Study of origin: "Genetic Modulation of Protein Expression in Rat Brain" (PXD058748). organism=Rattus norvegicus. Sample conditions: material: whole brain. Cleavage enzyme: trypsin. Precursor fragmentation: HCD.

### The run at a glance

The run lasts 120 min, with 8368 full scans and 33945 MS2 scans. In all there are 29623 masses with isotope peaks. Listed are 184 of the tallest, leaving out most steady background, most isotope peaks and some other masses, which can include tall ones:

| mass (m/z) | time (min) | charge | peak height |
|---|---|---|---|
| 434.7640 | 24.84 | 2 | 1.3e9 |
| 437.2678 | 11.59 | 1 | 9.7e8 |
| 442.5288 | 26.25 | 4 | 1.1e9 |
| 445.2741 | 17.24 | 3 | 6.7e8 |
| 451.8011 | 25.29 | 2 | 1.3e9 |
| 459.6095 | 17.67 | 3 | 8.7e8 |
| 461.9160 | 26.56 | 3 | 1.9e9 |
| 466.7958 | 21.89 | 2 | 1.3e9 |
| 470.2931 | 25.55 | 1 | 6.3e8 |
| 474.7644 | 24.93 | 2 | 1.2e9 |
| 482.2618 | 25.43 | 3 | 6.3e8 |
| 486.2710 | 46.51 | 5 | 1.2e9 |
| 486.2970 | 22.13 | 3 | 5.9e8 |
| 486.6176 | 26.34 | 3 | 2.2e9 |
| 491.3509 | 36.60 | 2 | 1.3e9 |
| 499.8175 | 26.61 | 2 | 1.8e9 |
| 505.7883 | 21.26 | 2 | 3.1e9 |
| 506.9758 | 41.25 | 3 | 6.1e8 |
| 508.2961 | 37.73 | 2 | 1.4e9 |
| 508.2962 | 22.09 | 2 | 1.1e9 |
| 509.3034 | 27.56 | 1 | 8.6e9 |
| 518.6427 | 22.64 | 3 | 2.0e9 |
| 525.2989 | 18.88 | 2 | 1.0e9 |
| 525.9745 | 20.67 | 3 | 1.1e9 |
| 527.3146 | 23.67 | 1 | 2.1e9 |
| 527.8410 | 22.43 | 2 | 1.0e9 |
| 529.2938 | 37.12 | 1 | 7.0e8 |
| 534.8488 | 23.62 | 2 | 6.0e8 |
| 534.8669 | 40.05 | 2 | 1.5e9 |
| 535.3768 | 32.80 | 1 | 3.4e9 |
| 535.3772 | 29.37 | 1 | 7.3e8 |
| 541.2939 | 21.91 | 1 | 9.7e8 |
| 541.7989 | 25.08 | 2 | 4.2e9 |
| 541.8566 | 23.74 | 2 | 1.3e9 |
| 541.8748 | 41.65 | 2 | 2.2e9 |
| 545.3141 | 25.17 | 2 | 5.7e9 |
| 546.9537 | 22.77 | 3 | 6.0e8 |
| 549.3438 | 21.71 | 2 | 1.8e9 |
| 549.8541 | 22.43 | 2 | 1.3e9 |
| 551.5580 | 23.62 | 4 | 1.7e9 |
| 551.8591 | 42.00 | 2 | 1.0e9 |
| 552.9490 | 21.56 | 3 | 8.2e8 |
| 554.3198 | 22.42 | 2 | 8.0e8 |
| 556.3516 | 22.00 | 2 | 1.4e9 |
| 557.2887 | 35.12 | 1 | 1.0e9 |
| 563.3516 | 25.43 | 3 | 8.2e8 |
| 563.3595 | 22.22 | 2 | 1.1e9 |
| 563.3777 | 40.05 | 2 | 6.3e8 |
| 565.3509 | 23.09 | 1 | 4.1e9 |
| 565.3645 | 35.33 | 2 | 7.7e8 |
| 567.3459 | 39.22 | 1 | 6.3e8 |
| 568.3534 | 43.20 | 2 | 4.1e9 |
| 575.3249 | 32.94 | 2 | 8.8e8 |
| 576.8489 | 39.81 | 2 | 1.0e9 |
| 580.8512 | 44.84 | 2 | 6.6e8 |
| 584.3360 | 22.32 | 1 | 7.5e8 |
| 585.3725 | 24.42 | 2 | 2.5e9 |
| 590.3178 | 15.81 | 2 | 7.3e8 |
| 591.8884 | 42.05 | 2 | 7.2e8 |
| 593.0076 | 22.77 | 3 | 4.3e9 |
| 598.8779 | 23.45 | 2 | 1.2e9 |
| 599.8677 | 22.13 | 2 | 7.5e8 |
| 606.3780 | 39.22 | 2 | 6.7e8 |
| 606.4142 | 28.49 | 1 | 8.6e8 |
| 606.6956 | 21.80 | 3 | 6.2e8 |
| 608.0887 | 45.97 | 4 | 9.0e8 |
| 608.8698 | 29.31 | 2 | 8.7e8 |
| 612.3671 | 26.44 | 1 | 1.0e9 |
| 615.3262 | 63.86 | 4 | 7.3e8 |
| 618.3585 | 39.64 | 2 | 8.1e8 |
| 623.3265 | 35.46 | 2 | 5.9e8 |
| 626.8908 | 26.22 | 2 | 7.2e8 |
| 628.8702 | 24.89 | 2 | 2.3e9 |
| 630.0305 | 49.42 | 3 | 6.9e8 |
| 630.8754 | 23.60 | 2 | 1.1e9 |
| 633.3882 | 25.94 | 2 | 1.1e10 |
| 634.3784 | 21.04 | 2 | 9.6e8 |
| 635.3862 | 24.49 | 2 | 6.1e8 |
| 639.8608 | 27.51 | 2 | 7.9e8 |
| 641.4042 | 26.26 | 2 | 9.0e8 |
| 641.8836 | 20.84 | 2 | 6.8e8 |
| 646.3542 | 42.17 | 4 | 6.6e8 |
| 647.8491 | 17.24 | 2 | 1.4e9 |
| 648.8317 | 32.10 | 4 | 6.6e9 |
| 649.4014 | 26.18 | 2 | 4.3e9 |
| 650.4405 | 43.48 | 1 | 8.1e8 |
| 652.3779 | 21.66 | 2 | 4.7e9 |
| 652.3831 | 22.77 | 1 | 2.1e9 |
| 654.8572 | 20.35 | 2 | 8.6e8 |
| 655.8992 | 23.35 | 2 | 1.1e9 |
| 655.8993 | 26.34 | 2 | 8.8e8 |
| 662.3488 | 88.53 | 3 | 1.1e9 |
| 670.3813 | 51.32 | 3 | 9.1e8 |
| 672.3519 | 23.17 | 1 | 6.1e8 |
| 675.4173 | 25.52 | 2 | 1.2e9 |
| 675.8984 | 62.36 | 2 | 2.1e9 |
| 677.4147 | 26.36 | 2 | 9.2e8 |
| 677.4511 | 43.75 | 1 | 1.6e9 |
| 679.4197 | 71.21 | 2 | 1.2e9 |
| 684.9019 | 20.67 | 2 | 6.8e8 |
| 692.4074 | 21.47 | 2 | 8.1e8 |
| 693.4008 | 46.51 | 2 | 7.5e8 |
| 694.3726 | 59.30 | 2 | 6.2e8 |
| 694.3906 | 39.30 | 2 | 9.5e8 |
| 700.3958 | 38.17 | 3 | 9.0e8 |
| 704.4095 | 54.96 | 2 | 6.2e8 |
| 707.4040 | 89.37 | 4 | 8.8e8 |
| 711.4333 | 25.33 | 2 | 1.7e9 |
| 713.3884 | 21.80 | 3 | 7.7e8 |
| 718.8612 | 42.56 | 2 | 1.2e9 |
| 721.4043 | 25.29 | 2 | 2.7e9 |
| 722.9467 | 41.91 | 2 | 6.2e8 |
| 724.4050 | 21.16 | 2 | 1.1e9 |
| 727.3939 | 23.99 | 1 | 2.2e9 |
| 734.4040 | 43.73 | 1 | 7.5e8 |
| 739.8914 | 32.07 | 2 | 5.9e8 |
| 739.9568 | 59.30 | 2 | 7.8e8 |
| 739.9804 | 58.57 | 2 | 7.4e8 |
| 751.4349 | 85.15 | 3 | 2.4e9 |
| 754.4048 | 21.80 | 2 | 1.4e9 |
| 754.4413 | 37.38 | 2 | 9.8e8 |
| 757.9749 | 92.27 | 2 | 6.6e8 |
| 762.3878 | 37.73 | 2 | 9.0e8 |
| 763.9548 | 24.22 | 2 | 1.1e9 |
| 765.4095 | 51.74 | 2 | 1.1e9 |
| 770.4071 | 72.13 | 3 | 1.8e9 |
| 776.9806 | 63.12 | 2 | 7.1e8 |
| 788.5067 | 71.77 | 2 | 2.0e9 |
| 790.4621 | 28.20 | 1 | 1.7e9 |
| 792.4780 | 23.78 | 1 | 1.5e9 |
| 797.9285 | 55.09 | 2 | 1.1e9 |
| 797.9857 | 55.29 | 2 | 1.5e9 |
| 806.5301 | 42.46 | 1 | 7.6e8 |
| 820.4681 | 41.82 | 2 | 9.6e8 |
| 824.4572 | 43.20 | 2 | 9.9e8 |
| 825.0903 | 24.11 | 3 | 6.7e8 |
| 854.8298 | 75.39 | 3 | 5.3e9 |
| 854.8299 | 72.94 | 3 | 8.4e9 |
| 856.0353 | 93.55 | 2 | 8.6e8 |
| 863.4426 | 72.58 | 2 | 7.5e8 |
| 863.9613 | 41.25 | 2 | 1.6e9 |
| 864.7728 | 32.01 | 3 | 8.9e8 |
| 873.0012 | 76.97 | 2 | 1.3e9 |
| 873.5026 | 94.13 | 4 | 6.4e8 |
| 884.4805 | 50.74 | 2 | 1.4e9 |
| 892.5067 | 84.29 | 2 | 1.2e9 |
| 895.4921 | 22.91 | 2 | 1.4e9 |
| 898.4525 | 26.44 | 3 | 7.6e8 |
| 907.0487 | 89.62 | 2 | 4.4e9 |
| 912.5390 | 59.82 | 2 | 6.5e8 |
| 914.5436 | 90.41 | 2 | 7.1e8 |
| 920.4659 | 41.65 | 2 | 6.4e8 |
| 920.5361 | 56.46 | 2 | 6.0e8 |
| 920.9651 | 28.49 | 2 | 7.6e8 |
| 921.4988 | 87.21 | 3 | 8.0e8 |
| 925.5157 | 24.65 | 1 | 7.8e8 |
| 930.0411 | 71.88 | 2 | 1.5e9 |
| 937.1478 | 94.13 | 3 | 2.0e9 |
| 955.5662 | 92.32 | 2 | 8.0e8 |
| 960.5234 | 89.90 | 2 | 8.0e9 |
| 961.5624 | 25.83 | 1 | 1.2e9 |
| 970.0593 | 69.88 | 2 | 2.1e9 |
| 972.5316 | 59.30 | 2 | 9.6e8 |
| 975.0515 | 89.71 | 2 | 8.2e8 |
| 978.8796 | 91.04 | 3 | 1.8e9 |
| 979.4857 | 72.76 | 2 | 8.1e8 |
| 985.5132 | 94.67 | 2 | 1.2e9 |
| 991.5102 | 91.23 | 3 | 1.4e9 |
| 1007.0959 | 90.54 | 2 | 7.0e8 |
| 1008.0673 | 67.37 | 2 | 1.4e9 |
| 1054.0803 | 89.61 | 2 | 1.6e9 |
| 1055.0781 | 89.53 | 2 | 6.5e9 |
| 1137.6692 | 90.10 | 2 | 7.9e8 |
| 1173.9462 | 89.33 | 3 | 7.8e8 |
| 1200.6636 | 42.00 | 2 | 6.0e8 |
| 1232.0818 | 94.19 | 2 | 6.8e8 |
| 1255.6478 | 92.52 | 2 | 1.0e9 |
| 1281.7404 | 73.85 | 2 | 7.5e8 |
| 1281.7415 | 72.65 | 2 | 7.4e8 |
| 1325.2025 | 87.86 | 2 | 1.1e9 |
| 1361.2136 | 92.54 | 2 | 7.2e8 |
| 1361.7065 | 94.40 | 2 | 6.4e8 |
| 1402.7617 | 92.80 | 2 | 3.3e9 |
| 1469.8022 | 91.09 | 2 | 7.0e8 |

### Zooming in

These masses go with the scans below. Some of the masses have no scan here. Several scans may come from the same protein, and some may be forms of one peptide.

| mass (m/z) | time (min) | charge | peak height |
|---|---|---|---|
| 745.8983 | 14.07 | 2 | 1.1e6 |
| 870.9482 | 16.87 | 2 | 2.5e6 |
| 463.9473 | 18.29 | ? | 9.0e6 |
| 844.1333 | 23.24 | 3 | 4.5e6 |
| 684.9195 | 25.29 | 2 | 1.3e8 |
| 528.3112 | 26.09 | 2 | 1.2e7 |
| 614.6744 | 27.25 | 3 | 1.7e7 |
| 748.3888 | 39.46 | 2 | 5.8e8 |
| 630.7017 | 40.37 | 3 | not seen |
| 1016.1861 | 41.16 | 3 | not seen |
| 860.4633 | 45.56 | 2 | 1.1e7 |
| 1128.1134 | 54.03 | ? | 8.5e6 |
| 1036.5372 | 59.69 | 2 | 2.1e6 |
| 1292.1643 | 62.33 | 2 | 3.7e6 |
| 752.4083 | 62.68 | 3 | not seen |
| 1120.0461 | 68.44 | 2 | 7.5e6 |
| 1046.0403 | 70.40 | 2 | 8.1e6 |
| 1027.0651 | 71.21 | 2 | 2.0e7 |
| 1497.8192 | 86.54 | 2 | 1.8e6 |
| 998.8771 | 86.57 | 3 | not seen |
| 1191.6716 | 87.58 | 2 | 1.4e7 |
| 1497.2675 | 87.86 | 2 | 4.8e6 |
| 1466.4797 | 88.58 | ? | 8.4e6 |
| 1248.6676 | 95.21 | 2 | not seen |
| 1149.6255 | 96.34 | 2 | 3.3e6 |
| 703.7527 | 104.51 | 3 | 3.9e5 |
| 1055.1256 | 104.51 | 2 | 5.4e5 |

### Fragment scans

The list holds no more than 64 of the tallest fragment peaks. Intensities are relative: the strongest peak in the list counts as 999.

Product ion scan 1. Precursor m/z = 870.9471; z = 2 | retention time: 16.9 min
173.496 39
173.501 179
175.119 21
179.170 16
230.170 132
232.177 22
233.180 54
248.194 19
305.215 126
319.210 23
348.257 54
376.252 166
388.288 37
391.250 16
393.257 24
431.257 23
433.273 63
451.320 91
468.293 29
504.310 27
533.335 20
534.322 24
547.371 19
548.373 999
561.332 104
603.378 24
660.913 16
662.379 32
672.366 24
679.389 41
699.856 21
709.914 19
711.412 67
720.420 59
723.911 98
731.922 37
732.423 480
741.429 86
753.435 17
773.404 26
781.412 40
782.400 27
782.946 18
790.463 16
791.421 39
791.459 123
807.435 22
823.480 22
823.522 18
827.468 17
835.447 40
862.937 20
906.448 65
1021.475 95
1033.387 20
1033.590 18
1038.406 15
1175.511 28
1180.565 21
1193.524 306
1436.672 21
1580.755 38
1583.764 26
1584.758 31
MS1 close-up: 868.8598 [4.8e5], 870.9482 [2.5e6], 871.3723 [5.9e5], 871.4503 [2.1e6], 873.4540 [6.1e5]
Candidate peptides:
  (+304.21)-AGQTEDDGDPK(+304.21) | near certain, 99%
Protein: Proline rich 12 (Prr12, A0A0G2K5M6)
Peak identities: 305.22 (cleaved tag), 348.26 (a1), 376.25 (b1), 433.27 (b2), 451.32 (y1), 533.34 (a3), 548.37 (y2), 561.33 (b3), 662.38 (b4), 720.42 (y4), 773.40 (b5-H2O), 791.42 (b5), 835.45 (y5), 906.45 (b6), 1021.48 (b7), 1175.51 (b9-H2O), 1180.57 (y8), 1193.52 (b9)

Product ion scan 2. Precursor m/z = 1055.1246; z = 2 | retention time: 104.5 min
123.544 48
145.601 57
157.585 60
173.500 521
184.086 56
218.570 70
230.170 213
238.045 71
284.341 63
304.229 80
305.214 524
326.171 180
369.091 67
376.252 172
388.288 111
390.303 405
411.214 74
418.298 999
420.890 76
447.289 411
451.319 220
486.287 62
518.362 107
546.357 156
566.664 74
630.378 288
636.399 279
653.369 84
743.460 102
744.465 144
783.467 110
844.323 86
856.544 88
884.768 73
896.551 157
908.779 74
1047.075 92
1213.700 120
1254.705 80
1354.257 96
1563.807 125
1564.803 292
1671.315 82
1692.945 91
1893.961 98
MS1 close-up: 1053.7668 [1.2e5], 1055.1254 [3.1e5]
Candidate peptides:
  (+304.21)-LPDLLLEDLFGQK(+304.21) | near certain, 99%
Protein: Lysosomal acid lipase/cholesteryl ester hydrolase (Lipa, Q64194)
Peak identities: 305.21 (cleaved tag), 326.17 (int PDL), 390.30 (a1), 418.30 (b1), 451.32 (y1), 630.38 (b3), 636.40 (y3), 743.46 (b4), 783.47 (y4), 856.54 (b5), 896.55 (y5), 1213.70 (b8)

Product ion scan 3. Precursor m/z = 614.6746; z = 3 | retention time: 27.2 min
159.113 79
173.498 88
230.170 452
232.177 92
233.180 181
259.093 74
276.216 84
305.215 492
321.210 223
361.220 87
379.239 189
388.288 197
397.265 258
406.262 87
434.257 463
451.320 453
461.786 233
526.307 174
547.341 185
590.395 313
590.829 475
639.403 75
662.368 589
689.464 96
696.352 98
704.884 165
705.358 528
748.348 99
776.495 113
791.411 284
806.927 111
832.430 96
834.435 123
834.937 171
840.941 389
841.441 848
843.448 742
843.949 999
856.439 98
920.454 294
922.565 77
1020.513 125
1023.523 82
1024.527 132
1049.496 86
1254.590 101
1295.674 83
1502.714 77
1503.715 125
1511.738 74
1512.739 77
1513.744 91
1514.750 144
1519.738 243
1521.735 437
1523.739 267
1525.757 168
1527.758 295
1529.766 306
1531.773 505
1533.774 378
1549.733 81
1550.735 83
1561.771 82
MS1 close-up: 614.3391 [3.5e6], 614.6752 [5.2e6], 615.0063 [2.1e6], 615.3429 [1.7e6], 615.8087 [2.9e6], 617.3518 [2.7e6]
Candidate peptides:
  (+304.21)-ELDEEESVRK(+304.21) | near certain, 99%
Protein: KIF-binding protein (Kifbp, Q4G074)
Peak identities: 305.22 (cleaved tag), 397.27 (y4++), 406.26 (a1), 434.26 (b1), 451.32 (y1), 461.79 (y5++), 526.31 (y6++), 547.34 (b2), 590.40 (y2-NH3), 590.83 (y7++), 662.37 (b3), 689.46 (y3-NH3), 696.35 (b9++), 704.88 (y9++), 776.50 (y4-NH3), 791.41 (b4), 920.45 (b5), 922.57 (y5), 1049.50 (b6), 1295.67 (y8)

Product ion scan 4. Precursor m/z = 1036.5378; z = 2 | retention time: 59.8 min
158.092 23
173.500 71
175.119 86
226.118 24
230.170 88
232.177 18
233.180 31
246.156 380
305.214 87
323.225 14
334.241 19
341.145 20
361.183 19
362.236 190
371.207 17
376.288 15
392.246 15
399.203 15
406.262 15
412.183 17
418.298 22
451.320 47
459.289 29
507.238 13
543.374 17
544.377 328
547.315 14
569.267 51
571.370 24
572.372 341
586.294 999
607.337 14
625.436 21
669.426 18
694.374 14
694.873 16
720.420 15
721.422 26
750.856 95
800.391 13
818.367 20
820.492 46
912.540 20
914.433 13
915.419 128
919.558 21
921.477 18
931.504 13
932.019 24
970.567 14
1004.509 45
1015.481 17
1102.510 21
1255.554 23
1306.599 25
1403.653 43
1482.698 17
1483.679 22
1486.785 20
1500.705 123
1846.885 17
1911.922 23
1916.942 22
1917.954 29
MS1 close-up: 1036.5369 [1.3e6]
Candidate peptides:
  (+304.21)-GPLPPGFSTVNDPQDAR | near certain, 99%
Protein: Multivesicular body subunit 12A (Mvb12a, Q6P777)
Peak identities: 158.09 (y1-NH3), 175.12 (y1), 226.12 (int PQ), 246.16 (y2), 305.21 (cleaved tag), 334.24 (a1), 341.15 (int DPQ), 361.18 (y3), 362.24 (b1), 399.20 (int PPGF), 412.18 (int PQDA), 459.29 (b2), 544.38 (a3), 569.27 (y5-NH3), 572.37 (b3), 586.29 (y5), 669.43 (b4), 750.86 (y14++), 914.43 (y8), 970.57 (b7), 1015.48 (y9), 1102.51 (y10), 1306.60 (y12), 1403.65 (y13), 1482.70 (y14-H2O), 1483.68 (y14-NH3), 1486.79 (b12), 1500.71 (y14)

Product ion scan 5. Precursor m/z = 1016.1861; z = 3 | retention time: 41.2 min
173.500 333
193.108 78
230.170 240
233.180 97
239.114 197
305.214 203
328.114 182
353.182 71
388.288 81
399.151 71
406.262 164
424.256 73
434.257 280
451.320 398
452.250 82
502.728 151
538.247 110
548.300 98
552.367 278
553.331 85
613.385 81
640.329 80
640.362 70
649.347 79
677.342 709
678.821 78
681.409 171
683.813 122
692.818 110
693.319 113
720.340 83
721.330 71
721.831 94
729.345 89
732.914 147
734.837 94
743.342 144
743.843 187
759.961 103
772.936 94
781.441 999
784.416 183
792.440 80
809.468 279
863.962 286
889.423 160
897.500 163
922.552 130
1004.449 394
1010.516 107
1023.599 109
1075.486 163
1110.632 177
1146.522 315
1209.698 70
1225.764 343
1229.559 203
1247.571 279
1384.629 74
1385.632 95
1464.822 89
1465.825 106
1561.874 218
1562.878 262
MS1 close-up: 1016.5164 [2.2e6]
Candidate peptides:
  (+304.21)-ENEPDDAATHTPPGTVSTLQETK(+304.21) | near certain, 99%
Protein: SH3 and cysteine rich domain 2 (Stac2, A0A0G2JU98)
Peak identities: 239.11 (int TH), 305.21 (cleaved tag), 328.11 (int PDD), 353.18 (int TPPG), 399.15 (int PDDA), 406.26 (a1), 434.26 (b1), 451.32 (y1), 452.25 (int PPGTV), 548.30 (b2), 552.37 (y2), 649.35 (a3), 677.34 (b3), 681.41 (y3), 683.81 (b10-H2O++), 692.82 (b10++), 693.32 (b10++ isotope), 732.91 (y11++), 743.34 (b11++), 743.84 (b11++ isotope), 781.44 (y12++), 792.44 (y4-NH3), 809.47 (y4), 889.42 (b5), 922.55 (y5), 1004.45 (b6), 1010.52 (parent-NH3+++), 1023.60 (y6), 1075.49 (b7), 1110.63 (y7), 1146.52 (b8), 1209.70 (y8), 1229.56 (b9-H2O), 1247.57 (b9), 1384.63 (b10), 1385.63 (b10 isotope), 1464.82 (y11), 1465.83 (y11 isotope), 1561.87 (y12), 1562.88 (y12 isotope)

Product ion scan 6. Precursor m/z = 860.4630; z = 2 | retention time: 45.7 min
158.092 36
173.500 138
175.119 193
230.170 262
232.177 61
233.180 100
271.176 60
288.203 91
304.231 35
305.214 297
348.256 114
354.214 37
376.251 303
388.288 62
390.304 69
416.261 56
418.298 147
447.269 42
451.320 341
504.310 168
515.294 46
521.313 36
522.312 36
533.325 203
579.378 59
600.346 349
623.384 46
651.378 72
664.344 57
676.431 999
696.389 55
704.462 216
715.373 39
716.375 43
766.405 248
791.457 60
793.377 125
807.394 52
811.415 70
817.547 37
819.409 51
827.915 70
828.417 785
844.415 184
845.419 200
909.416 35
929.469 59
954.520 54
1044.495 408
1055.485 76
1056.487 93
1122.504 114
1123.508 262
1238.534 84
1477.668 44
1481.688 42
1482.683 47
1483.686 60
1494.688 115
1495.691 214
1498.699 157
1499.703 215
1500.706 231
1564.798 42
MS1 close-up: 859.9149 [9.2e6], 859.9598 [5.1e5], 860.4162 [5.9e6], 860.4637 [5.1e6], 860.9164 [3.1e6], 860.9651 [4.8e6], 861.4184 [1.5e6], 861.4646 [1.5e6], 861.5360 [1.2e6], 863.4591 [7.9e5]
Candidate peptides:
  (+304.21)-AQFDYDPQK(+304.21) | near certain, 99%
Protein: 55 kDa erythrocyte membrane protein (Mpp1, Q6F6B2)
Peak identities: 305.21 (cleaved tag), 348.26 (a1), 376.25 (b1), 451.32 (y1), 504.31 (b2), 579.38 (y2), 623.38 (a3), 651.38 (b3), 676.43 (y3), 766.41 (b4), 791.46 (y4), 929.47 (b5), 954.52 (y5), 1044.50 (b6)

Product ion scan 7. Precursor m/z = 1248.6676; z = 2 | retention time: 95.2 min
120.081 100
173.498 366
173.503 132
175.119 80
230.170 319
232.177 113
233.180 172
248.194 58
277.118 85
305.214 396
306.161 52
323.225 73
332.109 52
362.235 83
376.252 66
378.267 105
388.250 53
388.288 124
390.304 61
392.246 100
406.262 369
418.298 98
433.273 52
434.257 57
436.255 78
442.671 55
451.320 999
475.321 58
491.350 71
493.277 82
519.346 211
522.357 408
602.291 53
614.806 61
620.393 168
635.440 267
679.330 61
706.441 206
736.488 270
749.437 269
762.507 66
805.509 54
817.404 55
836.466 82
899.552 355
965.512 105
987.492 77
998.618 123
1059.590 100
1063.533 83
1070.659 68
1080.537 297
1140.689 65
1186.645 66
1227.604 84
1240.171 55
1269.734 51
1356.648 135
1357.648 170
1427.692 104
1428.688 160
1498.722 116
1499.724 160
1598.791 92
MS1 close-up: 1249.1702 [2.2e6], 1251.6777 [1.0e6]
Candidate peptides:
  (+304.21)-TLTESEDFEAAVYTLAK(+304.21) | near certain, 99%
Protein: N-acylethanolamine-hydrolyzing acid amidase (Naaa, Q5KTC7)
Peak identities: 120.08 (imm F), 277.12 (int FE), 305.21 (cleaved tag), 332.11 (int SED), 378.27 (a1), 406.26 (b1), 451.32 (y1), 491.35 (a2), 519.35 (b2), 522.36 (y2), 620.39 (b3), 635.44 (y3), 736.49 (y4), 749.44 (b4), 836.47 (b5), 899.55 (y5), 965.51 (b6), 998.62 (y6), 1080.54 (b7), 1140.69 (y8), 1227.60 (b8), 1269.73 (y9), 1356.65 (b9), 1357.65 (b9 isotope), 1427.69 (b10), 1428.69 (b10 isotope), 1498.72 (b11), 1499.72 (b11 isotope)

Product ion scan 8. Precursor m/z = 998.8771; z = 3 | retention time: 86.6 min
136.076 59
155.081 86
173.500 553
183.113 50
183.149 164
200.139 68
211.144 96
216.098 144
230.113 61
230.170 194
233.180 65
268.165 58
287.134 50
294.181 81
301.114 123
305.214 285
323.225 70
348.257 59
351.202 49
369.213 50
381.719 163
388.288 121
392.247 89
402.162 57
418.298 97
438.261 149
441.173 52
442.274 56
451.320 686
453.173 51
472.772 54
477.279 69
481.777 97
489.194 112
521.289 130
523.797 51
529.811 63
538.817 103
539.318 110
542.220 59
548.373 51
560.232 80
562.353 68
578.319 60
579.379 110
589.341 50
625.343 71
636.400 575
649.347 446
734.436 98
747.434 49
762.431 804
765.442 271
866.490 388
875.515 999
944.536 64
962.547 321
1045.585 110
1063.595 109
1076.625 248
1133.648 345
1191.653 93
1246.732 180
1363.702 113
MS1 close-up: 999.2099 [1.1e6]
Candidate peptides:
  (+304.21)-SEQLLSTQGDASQVIGPLTEGQK(+304.21) | near certain, 99%
Protein: Conserved oligomeric Golgi complex subunit 5 (Cog5, A0A8I6G993)
Peak identities: 155.08 (int GP), 183.15 (int PL-CO), 211.14 (int PL), 216.10 (int SQ), 230.11 (int TQ), 268.17 (int IGP), 287.13 (int TQG), 301.11 (int QGD), 305.21 (cleaved tag), 369.21 (int GPLT), 392.25 (b1), 402.16 (int TQGD), 451.32 (y1), 481.78 (y6-NH3++), 521.29 (b2), 529.81 (y7-H2O++), 538.82 (y7++), 539.32 (y7++ isotope), 562.35 (y2-NH3), 579.38 (y2), 636.40 (y3), 649.35 (b3), 734.44 (a4), 747.43 (y4-H2O), 762.43 (b4), 765.44 (y4), 866.49 (y5), 875.52 (b5), 944.54 (b6-H2O), 962.55 (b6), 1045.59 (b7-H2O), 1063.60 (b7), 1076.63 (y7), 1133.65 (y8), 1191.65 (b8), 1246.73 (y9), 1363.70 (b10)

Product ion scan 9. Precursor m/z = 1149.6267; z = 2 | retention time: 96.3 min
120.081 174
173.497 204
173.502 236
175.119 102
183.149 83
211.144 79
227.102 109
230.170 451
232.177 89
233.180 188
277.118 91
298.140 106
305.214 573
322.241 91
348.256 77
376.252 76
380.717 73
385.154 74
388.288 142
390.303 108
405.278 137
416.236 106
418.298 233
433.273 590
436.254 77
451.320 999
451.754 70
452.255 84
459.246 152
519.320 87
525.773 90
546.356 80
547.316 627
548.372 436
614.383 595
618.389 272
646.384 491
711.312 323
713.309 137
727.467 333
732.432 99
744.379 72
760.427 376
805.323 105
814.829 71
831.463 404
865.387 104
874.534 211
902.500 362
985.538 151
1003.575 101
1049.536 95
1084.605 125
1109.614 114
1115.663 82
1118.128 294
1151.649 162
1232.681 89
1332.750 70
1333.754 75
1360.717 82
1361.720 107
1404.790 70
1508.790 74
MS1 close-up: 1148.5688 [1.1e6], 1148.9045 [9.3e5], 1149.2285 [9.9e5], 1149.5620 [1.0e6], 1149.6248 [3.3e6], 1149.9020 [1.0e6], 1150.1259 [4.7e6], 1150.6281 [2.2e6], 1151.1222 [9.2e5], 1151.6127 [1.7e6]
Candidate peptides:
  (+304.21)-QNVNAAM(+15.99)VFEFLYK(+304.21) | near certain, 99%
Protein: AP-2 complex subunit mu (Ap2m1, P84092)
Peak identities: 120.08 (imm F), 277.12 (int FE), 305.21 (cleaved tag), 405.28 (a1), 433.27 (b1), 451.32 (y1), 519.32 (a2), 547.32 (b2), 614.38 (y2), 618.39 (a3), 646.38 (b3), 727.47 (y3), 732.43 (a4), 760.43 (b4), 831.46 (b5), 874.53 (y4), 902.50 (b6), 985.54 (b7-CH4SO), 1003.58 (y5), 1049.54 (b7), 1084.61 (b8-CH4SO), 1232.68 (y7-NH3), 1332.75 (y8-CH4SO), 1333.75 (y8-CH4SO isotope), 1360.72 (b10-CH4SO), 1361.72 (b10-CH4SO isotope)

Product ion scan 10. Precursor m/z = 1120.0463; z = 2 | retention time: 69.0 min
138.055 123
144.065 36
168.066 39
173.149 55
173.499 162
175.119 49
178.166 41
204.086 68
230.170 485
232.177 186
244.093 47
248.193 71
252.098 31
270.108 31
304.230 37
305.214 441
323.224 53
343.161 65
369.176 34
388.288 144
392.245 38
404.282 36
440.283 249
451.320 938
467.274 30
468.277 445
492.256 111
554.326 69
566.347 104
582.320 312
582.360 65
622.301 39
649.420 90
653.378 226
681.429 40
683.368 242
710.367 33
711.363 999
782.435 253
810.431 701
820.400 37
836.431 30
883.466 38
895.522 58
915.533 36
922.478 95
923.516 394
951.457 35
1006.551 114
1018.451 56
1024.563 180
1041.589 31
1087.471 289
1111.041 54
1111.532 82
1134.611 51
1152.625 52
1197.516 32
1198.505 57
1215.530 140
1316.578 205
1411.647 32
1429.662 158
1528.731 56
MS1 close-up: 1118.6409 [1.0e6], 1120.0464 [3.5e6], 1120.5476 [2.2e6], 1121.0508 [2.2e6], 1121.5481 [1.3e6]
Candidate peptides:
  (+304.21)-SDDTLDEEDSFVMK(+304.21) | very likely, 90%
Protein: Death-associated protein kinase 1 (Dapk1, A0A0G2K5V8)
Peak identities: 305.21 (cleaved tag), 392.25 (b1), 451.32 (y1), 582.36 (y2), 622.30 (b3), 681.43 (y3), 836.43 (b5), 915.53 (y5), 951.46 (b6), 1111.04 (parent-H2O++), 1111.53 (parent-NH3++)

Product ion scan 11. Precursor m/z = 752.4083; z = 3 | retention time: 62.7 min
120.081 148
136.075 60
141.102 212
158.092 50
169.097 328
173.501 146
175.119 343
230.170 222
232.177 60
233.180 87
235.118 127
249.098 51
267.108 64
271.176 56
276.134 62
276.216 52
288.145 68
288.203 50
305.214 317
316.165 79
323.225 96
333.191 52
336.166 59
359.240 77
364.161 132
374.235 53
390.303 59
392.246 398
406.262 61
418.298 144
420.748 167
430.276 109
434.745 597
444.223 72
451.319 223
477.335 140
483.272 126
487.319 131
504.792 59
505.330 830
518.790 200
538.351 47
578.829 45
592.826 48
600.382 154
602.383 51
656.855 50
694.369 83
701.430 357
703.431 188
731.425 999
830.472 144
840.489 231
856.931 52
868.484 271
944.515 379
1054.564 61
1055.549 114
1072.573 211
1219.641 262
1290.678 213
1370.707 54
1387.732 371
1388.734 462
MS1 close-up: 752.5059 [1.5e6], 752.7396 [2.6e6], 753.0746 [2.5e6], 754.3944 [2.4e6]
Candidate peptides:
  (+304.21)-SLPEHPAFQNETGIAALR | near certain, 99%
Protein: TBC1 domain family, member 8 (Tbc1d8, F1LWZ7)
Peak identities: 120.08 (imm F), 141.10 (int PA-CO), 158.09 (y1-NH3), 169.10 (int PA), 175.12 (y1), 235.12 (int HP), 249.10 (int EH-H2O), 267.11 (int EH), 271.18 (y2-NH3), 276.13 (int FQ), 288.20 (y2), 305.21 (cleaved tag), 316.17 (int PAF), 359.24 (y3), 364.16 (int PEH), 392.25 (b1), 430.28 (y4), 434.75 (b5++), 444.22 (int PAFQ), 477.34 (a2), 483.27 (b6++), 487.32 (b2-H2O), 505.33 (b2), 518.79 (b7++), 600.38 (y6), 602.38 (b3), 694.37 (y13++), 701.43 (y7), 703.43 (a4), 731.43 (b4), 830.47 (y8), 840.49 (a5), 856.93 (b13++), 868.48 (b5), 944.52 (y9), 1054.56 (y10-H2O), 1055.55 (y10-NH3), 1072.57 (y10), 1219.64 (y11), 1290.68 (y12), 1370.71 (y13-NH3), 1387.73 (y13), 1388.73 (y13 isotope)

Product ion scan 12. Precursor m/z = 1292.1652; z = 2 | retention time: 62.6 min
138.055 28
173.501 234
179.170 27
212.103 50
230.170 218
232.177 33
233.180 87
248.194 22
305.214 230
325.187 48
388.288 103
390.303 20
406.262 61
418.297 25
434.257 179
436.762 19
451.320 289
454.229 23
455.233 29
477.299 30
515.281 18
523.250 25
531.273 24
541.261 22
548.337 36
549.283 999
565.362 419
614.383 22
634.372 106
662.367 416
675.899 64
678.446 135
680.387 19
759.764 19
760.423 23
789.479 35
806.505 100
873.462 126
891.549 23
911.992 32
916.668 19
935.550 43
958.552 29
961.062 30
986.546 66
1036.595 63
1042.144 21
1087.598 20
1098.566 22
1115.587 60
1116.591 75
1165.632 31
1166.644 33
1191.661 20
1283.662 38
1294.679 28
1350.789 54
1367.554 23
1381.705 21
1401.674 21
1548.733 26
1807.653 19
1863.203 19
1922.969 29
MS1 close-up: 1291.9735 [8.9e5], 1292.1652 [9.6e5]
Candidate peptides:
  (+304.21)-EDLPNLESSEETEQINK(+304.21) | near certain, 99%
Protein: Vacuolar protein sorting-associated protein 35 (Vps35, A0A8I6AI89)
Peak identities: 212.10 (int PN), 305.21 (cleaved tag), 325.19 (int LPN), 406.26 (a1), 434.26 (b1), 451.32 (y1), 454.23 (int PNLE), 531.27 (b2-H2O), 541.26 (int PNLES), 548.34 (y2-NH3), 549.28 (b2), 565.36 (y2), 634.37 (a3), 662.37 (b3), 678.45 (y3), 789.48 (y4-NH3), 806.51 (y4), 873.46 (b5), 935.55 (y5), 958.55 (a6), 986.55 (b6), 1036.60 (y6), 1087.60 (a7), 1098.57 (b7-NH3), 1115.59 (b7), 1116.59 (b7 isotope), 1165.63 (y7), 1166.64 (y7 isotope), 1283.66 (parent-NH3++), 1294.68 (y8), 1381.71 (y9), 1401.67 (b10-NH3)

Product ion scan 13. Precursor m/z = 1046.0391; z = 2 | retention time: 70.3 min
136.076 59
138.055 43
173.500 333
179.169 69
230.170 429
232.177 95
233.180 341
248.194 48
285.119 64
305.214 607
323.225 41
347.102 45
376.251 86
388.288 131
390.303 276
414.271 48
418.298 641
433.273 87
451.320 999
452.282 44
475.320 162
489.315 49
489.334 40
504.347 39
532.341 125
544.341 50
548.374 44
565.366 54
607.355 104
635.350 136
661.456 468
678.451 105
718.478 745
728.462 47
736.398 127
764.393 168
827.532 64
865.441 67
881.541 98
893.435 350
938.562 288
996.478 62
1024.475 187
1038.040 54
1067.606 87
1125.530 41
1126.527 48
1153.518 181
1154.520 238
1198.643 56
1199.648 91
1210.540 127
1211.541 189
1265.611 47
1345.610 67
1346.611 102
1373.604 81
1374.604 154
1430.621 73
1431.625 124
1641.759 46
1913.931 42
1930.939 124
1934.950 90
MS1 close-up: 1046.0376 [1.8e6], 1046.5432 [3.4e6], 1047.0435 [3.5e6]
Candidate peptides:
  (+304.21)-LGC(+57.02)EEMEGYGPLK(+304.21) | near certain, 99%
Protein: 3-phosphoinositide-dependent protein kinase 1 (Pdpk1, O55173)
Peak identities: 136.08 (imm Y), 305.21 (cleaved tag), 347.10 (int GC(+57.02)E), 390.30 (a1), 418.30 (b1), 451.32 (y1), 475.32 (b2), 607.36 (a3), 635.35 (b3), 661.46 (y3), 718.48 (y4), 736.40 (a4), 764.39 (b4), 865.44 (a5), 881.54 (y5), 893.44 (b5), 938.56 (y6), 996.48 (a6), 1024.48 (b6), 1067.61 (y7), 1125.53 (a7), 1126.53 (a7 isotope), 1153.52 (b7), 1154.52 (b7 isotope), 1198.64 (y8), 1210.54 (b8), 1211.54 (b8 isotope), 1345.61 (a9), 1346.61 (a9 isotope), 1373.60 (b9), 1430.62 (b10), 1431.63 (b10 isotope)

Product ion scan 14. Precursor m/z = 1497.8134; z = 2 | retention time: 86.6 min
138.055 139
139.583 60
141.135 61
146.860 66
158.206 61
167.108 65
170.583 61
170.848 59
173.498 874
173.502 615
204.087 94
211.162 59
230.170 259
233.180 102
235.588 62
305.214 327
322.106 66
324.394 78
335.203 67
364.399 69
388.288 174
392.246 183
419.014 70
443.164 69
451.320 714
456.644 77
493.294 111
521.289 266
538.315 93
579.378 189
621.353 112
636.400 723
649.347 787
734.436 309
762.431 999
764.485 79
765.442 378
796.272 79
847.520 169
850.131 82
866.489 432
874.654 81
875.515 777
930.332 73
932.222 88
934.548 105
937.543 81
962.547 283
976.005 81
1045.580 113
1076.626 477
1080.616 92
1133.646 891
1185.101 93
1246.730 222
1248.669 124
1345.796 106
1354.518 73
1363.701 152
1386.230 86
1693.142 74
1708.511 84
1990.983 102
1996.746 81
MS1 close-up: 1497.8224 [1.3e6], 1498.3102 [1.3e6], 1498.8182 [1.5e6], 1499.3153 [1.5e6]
The same neutral mass as scan 8, at another charge and at about the same time. Recurring here: that scan's y1, y2, y3, y4, y5, y7, y8 and y9.
Candidate peptides:
  (+304.21)-SEQLLSTQGDASQVIGPLTEGQK(+304.21) | near certain, 99%
Protein: Conserved oligomeric Golgi complex subunit 5 (Cog5, A0A8I6G993)
Peak identities: 305.21 (cleaved tag), 392.25 (b1), 451.32 (y1), 493.29 (a2), 521.29 (b2), 579.38 (y2), 621.35 (a3), 636.40 (y3), 649.35 (b3), 734.44 (a4), 762.43 (b4), 765.44 (y4), 847.52 (a5), 866.49 (y5), 875.52 (b5), 934.55 (a6), 962.55 (b6), 1045.58 (b7-H2O), 1076.63 (y7), 1133.65 (y8), 1246.73 (y9), 1248.67 (b9), 1345.80 (y10), 1363.70 (b10)

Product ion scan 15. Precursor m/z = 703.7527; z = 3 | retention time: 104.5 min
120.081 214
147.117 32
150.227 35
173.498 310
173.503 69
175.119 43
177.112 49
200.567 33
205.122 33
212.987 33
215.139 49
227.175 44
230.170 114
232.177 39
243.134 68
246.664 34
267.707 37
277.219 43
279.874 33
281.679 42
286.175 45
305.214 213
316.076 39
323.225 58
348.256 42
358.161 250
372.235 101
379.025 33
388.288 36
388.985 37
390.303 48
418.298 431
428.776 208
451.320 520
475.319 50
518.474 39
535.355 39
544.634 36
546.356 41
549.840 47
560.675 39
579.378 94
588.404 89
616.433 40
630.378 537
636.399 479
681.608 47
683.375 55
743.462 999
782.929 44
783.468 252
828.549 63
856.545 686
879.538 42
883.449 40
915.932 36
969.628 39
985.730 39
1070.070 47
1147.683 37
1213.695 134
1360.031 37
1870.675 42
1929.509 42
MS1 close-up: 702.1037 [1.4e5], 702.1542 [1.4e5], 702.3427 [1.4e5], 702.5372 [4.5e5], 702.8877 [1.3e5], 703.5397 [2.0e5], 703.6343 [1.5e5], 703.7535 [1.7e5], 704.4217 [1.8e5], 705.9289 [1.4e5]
Same neutral mass as scan 2, at another charge and at about the same time. The peaks in common include that scan's b1, b3, b4, b5, b8, y1, y3 and y4.
Candidate peptides:
  (+304.21)-LPDLLLEDLFGQK(+304.21) | near certain, 99%
Protein: Lysosomal acid lipase/cholesteryl ester hydrolase (Lipa, Q64194)
Peak identities: 120.08 (imm F), 215.14 (int LE-CO), 227.18 (int LL), 243.13 (int LE), 281.68 (y2-NH3++), 305.21 (cleaved tag), 358.16 (int LED), 390.30 (a1), 418.30 (b1), 451.32 (y1), 579.38 (y2), 630.38 (b3), 636.40 (y3), 743.46 (b4), 783.47 (y4), 828.55 (a5), 856.55 (b5), 969.63 (b6), 1213.70 (b8)

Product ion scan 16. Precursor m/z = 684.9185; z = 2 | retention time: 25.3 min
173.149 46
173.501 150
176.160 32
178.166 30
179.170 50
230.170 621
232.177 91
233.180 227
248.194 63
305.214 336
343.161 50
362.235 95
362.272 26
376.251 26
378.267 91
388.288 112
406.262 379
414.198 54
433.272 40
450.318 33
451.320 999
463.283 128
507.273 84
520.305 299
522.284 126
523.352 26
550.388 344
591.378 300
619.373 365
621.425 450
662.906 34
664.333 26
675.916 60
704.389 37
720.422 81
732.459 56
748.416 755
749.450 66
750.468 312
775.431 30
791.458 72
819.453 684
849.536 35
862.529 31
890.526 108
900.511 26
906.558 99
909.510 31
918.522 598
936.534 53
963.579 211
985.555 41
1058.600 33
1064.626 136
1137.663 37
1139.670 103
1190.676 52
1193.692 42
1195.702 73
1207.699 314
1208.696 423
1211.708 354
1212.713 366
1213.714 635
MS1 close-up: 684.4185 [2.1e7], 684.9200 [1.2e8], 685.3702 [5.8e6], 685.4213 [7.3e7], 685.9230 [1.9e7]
Candidate peptides:
  (+304.21)-TGGVEAVK(+304.21) | near certain, 99%
Protein: Actin nucleation-promoting factor WASL (Wasl, O08816)
Peak identities: 305.21 (cleaved tag), 343.16 (int GGVE), 378.27 (a1), 406.26 (b1), 451.32 (y1), 463.28 (b2), 520.31 (b3), 550.39 (y2), 591.38 (a4), 619.37 (b4), 621.43 (y3), 675.92 (parent-H2O++), 720.42 (a5), 732.46 (y4-H2O), 748.42 (b5), 750.47 (y4), 791.46 (a6), 819.45 (b6), 849.54 (y5), 890.53 (a7), 900.51 (b7-H2O), 906.56 (y6), 918.52 (b7), 963.58 (y7)

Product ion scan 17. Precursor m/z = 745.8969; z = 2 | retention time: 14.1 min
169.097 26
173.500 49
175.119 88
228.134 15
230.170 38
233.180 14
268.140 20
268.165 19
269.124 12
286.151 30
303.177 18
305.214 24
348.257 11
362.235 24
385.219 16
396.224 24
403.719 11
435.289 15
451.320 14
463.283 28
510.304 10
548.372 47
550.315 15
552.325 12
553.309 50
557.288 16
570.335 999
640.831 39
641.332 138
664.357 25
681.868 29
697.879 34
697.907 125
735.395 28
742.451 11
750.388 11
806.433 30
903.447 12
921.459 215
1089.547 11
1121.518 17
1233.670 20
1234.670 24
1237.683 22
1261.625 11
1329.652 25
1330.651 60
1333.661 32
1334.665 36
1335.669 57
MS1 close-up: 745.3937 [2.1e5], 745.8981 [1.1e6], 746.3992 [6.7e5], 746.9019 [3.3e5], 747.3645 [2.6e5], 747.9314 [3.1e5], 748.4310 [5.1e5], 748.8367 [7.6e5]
Candidate peptides:
  (+304.21)-GTSGGAADPAVQR | near certain, 99%
Protein: Sterol regulatory element-binding protein 2 (Srebf2, Q3T1I5)
Peak identities: 169.10 (int PA), 175.12 (y1), 228.13 (int VQ), 268.17 (int PAV), 286.15 (y2-NH3), 303.18 (y2), 305.21 (cleaved tag), 362.24 (b1), 385.22 (y3-NH3), 396.22 (int PAVQ), 435.29 (a2), 463.28 (b2), 550.32 (b3), 553.31 (y5-NH3), 570.34 (y5), 664.36 (b5), 735.40 (b6), 806.43 (b7), 903.45 (b8-H2O), 921.46 (b8), 1089.55 (b10)

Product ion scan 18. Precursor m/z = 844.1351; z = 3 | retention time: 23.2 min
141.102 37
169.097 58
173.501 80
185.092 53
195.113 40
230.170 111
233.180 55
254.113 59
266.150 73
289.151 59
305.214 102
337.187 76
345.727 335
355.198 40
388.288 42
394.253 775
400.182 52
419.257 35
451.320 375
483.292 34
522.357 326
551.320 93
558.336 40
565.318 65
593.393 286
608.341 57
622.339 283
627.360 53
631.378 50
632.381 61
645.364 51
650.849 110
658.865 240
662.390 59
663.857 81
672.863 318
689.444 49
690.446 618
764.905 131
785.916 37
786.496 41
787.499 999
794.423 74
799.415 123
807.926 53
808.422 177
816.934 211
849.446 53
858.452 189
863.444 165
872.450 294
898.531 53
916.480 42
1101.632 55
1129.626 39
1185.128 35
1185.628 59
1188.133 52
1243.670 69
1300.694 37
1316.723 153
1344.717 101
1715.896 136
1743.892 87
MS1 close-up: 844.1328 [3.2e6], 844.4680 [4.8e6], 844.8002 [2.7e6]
Candidate peptides:
  (+304.21)-NSRPSSPVNTPSSQPPAAK(+304.21) | near certain, 99%
Protein: ENAH, actin regulator (Enah, A0A8I6GMP8)
Peak identities: 141.10 (int PA-CO), 169.10 (int PA), 185.09 (int PS), 195.11 (int PP), 266.15 (int PPA), 305.21 (cleaved tag), 337.19 (int PPAA), 345.73 (y4++), 394.25 (y5++), 400.18 (int NTPS), 419.26 (b1), 451.32 (y1), 522.36 (y2), 565.32 (b8++), 593.39 (y3), 622.34 (b9++), 645.36 (b3-NH3), 662.39 (b3), 663.86 (b10-H2O++), 672.86 (b10++), 690.45 (y4), 764.91 (b12++), 787.50 (y5), 799.42 (b13-H2O++), 808.42 (b13++), 863.44 (b14-H2O++), 872.45 (b14++), 898.53 (y6-NH3), 916.48 (b6-NH3), 1101.63 (a8), 1129.63 (b8), 1243.67 (b9), 1316.72 (a10), 1344.72 (b10), 1715.90 (a14), 1743.89 (b14)

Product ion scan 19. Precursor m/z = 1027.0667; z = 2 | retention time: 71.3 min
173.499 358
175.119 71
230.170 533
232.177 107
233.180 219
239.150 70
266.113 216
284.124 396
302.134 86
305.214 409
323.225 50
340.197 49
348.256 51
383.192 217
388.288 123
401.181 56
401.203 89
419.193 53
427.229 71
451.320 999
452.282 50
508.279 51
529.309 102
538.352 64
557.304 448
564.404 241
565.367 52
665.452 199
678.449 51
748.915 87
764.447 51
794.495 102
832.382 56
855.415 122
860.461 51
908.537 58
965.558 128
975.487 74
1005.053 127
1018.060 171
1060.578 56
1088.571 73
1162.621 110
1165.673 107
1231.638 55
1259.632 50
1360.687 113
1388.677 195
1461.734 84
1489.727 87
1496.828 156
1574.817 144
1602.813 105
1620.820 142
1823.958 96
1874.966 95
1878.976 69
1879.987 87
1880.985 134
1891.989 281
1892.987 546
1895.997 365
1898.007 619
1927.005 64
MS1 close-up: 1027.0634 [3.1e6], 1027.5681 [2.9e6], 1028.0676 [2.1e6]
Candidate peptides:
  (+42.01)-ASTVRPSFSLGNETLK(+304.21) | near certain, 99%
Protein: Xaa-Pro dipeptidase (Pepd, Q5I0D7)
Peak identities: 284.12 (b3-H2O), 302.13 (b3), 305.21 (cleaved tag), 383.19 (b4-H2O), 401.20 (b4), 419.19 (int PSFS), 451.32 (y1), 529.31 (a5), 557.30 (b5), 564.40 (y2), 665.45 (y3), 748.92 (y11++), 794.50 (y4), 908.54 (y5), 965.56 (y6), 975.49 (b9), 1018.06 (parent-H2O++), 1060.58 (a10), 1088.57 (b10), 1165.67 (y8), 1231.64 (a12), 1259.63 (b12), 1360.69 (a13), 1388.68 (b13), 1461.73 (a14), 1489.73 (b14), 1496.83 (y11), 1574.82 (a15), 1602.81 (b15)

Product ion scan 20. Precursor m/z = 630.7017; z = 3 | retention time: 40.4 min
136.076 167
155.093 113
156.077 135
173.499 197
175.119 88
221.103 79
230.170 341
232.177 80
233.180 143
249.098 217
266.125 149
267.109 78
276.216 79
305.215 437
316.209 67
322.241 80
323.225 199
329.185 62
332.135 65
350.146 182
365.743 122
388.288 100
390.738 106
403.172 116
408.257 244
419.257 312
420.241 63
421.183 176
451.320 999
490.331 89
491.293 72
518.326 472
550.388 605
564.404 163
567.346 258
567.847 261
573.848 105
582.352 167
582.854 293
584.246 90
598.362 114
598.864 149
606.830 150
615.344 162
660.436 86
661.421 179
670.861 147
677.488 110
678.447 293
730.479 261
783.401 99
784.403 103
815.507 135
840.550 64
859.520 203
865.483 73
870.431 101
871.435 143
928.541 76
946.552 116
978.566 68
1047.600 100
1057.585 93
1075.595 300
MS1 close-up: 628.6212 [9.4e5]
Candidate peptides:
  (+304.21)-NVLVESEHQVK(+304.21) | near certain, 99%
Protein: Tyrosine-protein kinase (Jak1, A6JRN2)
Peak identities: 249.10 (int EH-H2O), 266.13 (int HQ), 267.11 (int EH), 305.22 (cleaved tag), 408.26 (y4++), 419.26 (b1), 451.32 (y1), 490.33 (a2), 518.33 (b2), 550.39 (y2), 606.83 (b8++), 660.44 (y3-H2O), 661.42 (y3-NH3), 670.86 (b9++), 678.45 (y3), 730.48 (b4), 815.51 (y4), 859.52 (b5), 928.54 (b6-H2O), 946.55 (b6), 1047.60 (a7), 1057.59 (b7-H2O), 1075.60 (b7)

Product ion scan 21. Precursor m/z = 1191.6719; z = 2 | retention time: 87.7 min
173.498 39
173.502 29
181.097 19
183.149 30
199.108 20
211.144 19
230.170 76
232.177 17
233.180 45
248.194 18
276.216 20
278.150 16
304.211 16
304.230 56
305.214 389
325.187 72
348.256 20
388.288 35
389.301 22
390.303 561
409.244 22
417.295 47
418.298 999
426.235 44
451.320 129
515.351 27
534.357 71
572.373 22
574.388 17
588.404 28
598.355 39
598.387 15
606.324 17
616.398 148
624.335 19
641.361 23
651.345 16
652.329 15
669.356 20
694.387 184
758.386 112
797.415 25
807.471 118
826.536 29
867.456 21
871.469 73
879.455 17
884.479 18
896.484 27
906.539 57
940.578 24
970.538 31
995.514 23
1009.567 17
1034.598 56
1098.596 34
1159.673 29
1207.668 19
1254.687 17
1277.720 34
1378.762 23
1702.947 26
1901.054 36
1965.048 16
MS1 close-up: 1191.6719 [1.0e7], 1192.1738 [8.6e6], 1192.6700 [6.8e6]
Candidate peptides:
  (+304.21)-IPTPLNTSGVQVIC(+57.02)M(+15.99)K(+304.21) | near certain, 99%
Protein: AP-2 complex subunit mu (Ap2m1, P84092)
Peak identities: 181.10 (int PT-H2O), 183.15 (int PL-CO), 199.11 (int PT), 211.14 (int PL), 305.21 (cleaved tag), 325.19 (int PLN), 390.30 (a1), 409.24 (int PTPL), 418.30 (b1), 426.24 (int TPLN), 451.32 (y1), 515.35 (b2), 534.36 (y2-CH4SO), 588.40 (a3), 598.36 (y2), 598.39 (b3-H2O), 616.40 (b3), 624.34 (int PTPLNT), 694.39 (y3-CH4SO), 758.39 (y3), 807.47 (y4-CH4SO), 826.54 (b5), 871.47 (y4), 906.54 (y5-CH4SO), 940.58 (b6), 970.54 (y5), 1034.60 (y6-CH4SO), 1098.60 (y6), 1159.67 (parent-CH4SO++), 1254.69 (y8), 1277.72 (y9-CH4SO), 1378.76 (y10-CH4SO), 1702.95 (y13-CH4SO), 1901.05 (y15-CH4SO), 1965.05 (y15)

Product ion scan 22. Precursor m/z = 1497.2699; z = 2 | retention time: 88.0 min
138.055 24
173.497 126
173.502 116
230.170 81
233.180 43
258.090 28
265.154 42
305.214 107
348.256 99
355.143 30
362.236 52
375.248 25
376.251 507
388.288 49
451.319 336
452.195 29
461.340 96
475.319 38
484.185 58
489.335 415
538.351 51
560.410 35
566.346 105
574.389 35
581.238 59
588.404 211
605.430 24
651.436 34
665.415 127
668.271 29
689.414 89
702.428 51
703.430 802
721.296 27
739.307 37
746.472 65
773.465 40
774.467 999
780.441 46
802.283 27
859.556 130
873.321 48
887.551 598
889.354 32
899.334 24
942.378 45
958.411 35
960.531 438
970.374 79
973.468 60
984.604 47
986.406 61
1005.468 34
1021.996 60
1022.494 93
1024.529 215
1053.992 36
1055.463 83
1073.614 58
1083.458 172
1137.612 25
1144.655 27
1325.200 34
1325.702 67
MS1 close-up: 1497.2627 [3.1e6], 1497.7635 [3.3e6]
Candidate peptides:
  (+304.21)-AIVDALPPPC(+57.02)ESAC(+57.02)ALPM(+15.99)DVDK(+304.21) | near certain, 99%
Protein: inorganic diphosphatase (Ppa1, Q499R7)
Peak identities: 258.09 (int PC(+57.02)), 305.21 (cleaved tag), 348.26 (a1), 355.14 (int PPC(+57.02)), 376.25 (b1), 451.32 (y1), 452.20 (int PPPC(+57.02)), 461.34 (a2), 484.19 (int PPC(+57.02)E), 489.34 (b2), 560.41 (a3), 566.35 (y2), 581.24 (int PPPC(+57.02)E), 588.40 (b3), 665.42 (y3), 668.27 (int PPPC(+57.02)ES), 703.43 (b4), 746.47 (a5), 774.47 (b5), 780.44 (y4), 859.56 (a6), 887.55 (b6), 960.53 (y6-CH4SO), 973.47 (y15-CH4SO++), 984.60 (b7), 1005.47 (y15++), 1022.00 (y16-CH4SO++), 1022.49 (y16-CH4SO++ isotope), 1024.53 (y6), 1053.99 (y16++), 1073.61 (y7-CH4SO), 1137.61 (y7), 1144.66 (y8-CH4SO)

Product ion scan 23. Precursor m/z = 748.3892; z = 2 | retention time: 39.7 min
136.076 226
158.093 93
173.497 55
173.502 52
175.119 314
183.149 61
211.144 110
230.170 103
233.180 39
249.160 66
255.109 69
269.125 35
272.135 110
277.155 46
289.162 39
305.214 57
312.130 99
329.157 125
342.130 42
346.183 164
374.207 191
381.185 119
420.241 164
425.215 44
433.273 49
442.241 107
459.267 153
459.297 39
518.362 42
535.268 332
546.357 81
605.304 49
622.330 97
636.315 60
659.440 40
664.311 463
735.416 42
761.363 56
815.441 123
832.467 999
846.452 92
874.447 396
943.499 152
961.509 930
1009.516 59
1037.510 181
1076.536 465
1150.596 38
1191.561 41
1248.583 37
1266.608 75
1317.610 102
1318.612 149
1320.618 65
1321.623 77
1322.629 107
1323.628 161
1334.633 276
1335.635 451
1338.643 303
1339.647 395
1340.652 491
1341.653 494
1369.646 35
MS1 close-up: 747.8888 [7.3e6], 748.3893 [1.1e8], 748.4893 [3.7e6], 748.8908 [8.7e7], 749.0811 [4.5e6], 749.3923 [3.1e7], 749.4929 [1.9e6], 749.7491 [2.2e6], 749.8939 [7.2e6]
Candidate peptides:
  (+304.21)-DDEPLYIGNR | near certain, 99%
Protein: Neurofascin (Nfasc, P97685)
Peak identities: 136.08 (imm Y), 158.09 (y1-NH3), 175.12 (y1), 183.15 (int PL-CO), 211.14 (int PL), 249.16 (int LY-CO), 272.14 (y2-NH3), 277.16 (int LY), 289.16 (y2), 305.21 (cleaved tag), 329.16 (y3-NH3), 342.13 (int DEP), 346.18 (y3), 374.21 (int PLY), 420.24 (b1), 442.24 (y4-NH3), 459.27 (y4), 535.27 (b2), 605.30 (y5-NH3), 622.33 (y5), 636.32 (a3), 664.31 (b3), 735.42 (y6), 761.36 (b4), 815.44 (y7-NH3), 832.47 (y7), 846.45 (a5), 874.45 (b5), 943.50 (y8-H2O), 961.51 (y8), 1009.52 (a6), 1037.51 (b6), 1076.54 (y9), 1150.60 (b7)

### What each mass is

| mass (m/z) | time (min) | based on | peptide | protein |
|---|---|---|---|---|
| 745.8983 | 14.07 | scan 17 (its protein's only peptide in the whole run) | (+304.21)-GTSGGAADPAVQR | Srebf2 (rests on one peptide) |
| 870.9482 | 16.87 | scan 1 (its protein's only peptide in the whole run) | (+304.21)-AGQTEDDGDPK(+304.21) | Prr12 (rests on one peptide) |
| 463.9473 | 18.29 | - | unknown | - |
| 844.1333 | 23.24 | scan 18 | (+304.21)-NSRPSSPVNTPSSQPPAAK(+304.21) | Enah |
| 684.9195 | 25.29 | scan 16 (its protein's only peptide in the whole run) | (+304.21)-TGGVEAVK(+304.21) | Wasl (rests on one peptide) |
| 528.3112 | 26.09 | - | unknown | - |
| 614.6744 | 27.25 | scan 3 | (+304.21)-ELDEEESVRK(+304.21) | Kifbp |
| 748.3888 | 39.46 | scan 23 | (+304.21)-DDEPLYIGNR | Nfasc |
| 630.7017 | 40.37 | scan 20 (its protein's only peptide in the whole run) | (+304.21)-NVLVESEHQVK(+304.21) | Jak1 (rests on one peptide) |
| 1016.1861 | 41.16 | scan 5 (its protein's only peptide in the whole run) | (+304.21)-ENEPDDAATHTPPGTVSTLQETK(+304.21) | Stac2 (rests on one peptide) |
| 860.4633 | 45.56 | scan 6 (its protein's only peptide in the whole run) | (+304.21)-AQFDYDPQK(+304.21) | Mpp1 (rests on one peptide) |
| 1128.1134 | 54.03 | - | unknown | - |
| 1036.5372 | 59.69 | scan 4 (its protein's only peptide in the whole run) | (+304.21)-GPLPPGFSTVNDPQDAR | Mvb12a (rests on one peptide) |
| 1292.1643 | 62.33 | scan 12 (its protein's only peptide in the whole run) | (+304.21)-EDLPNLESSEETEQINK(+304.21) | Vps35 (rests on one peptide) |
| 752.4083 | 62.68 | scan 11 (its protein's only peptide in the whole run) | (+304.21)-SLPEHPAFQNETGIAALR | Tbc1d8 (rests on one peptide) |
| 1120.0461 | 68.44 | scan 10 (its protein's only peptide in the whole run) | (+304.21)-SDDTLDEEDSFVMK(+304.21) | Dapk1 (rests on one peptide) |
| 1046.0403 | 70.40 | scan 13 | (+304.21)-LGC(+57.02)EEMEGYGPLK(+304.21) | Pdpk1 |
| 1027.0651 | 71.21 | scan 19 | (+42.01)-ASTVRPSFSLGNETLK(+304.21) | Pepd |
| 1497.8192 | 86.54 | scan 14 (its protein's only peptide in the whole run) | (+304.21)-SEQLLSTQGDASQVIGPLTEGQK(+304.21) | Cog5 (rests on one peptide) |
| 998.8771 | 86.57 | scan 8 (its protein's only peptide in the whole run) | (+304.21)-SEQLLSTQGDASQVIGPLTEGQK(+304.21) | Cog5 (rests on one peptide) |
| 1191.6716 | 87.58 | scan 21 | (+304.21)-IPTPLNTSGVQVIC(+57.02)M(+15.99)K(+304.21) | Ap2m1 |
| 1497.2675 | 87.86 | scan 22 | (+304.21)-AIVDALPPPC(+57.02)ESAC(+57.02)ALPM(+15.99)DVDK(+304.21) | Ppa1 |
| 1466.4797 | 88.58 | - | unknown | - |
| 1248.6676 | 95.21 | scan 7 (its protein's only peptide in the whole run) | (+304.21)-TLTESEDFEAAVYTLAK(+304.21) | Naaa (rests on one peptide) |
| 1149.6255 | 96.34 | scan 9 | (+304.21)-QNVNAAM(+15.99)VFEFLYK(+304.21) | Ap2m1 |
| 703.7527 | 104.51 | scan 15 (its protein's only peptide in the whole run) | (+304.21)-LPDLLLEDLFGQK(+304.21) | Lipa (rests on one peptide) |
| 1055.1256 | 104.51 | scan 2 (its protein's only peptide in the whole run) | (+304.21)-LPDLLLEDLFGQK(+304.21) | Lipa (rests on one peptide) |

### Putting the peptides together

- Scans 9 and 21: 2 peptides of AP-2 complex subunit mu (Ap2m1, P84092). These scans cover residues 71-84 and 324-339 of its 435 residues.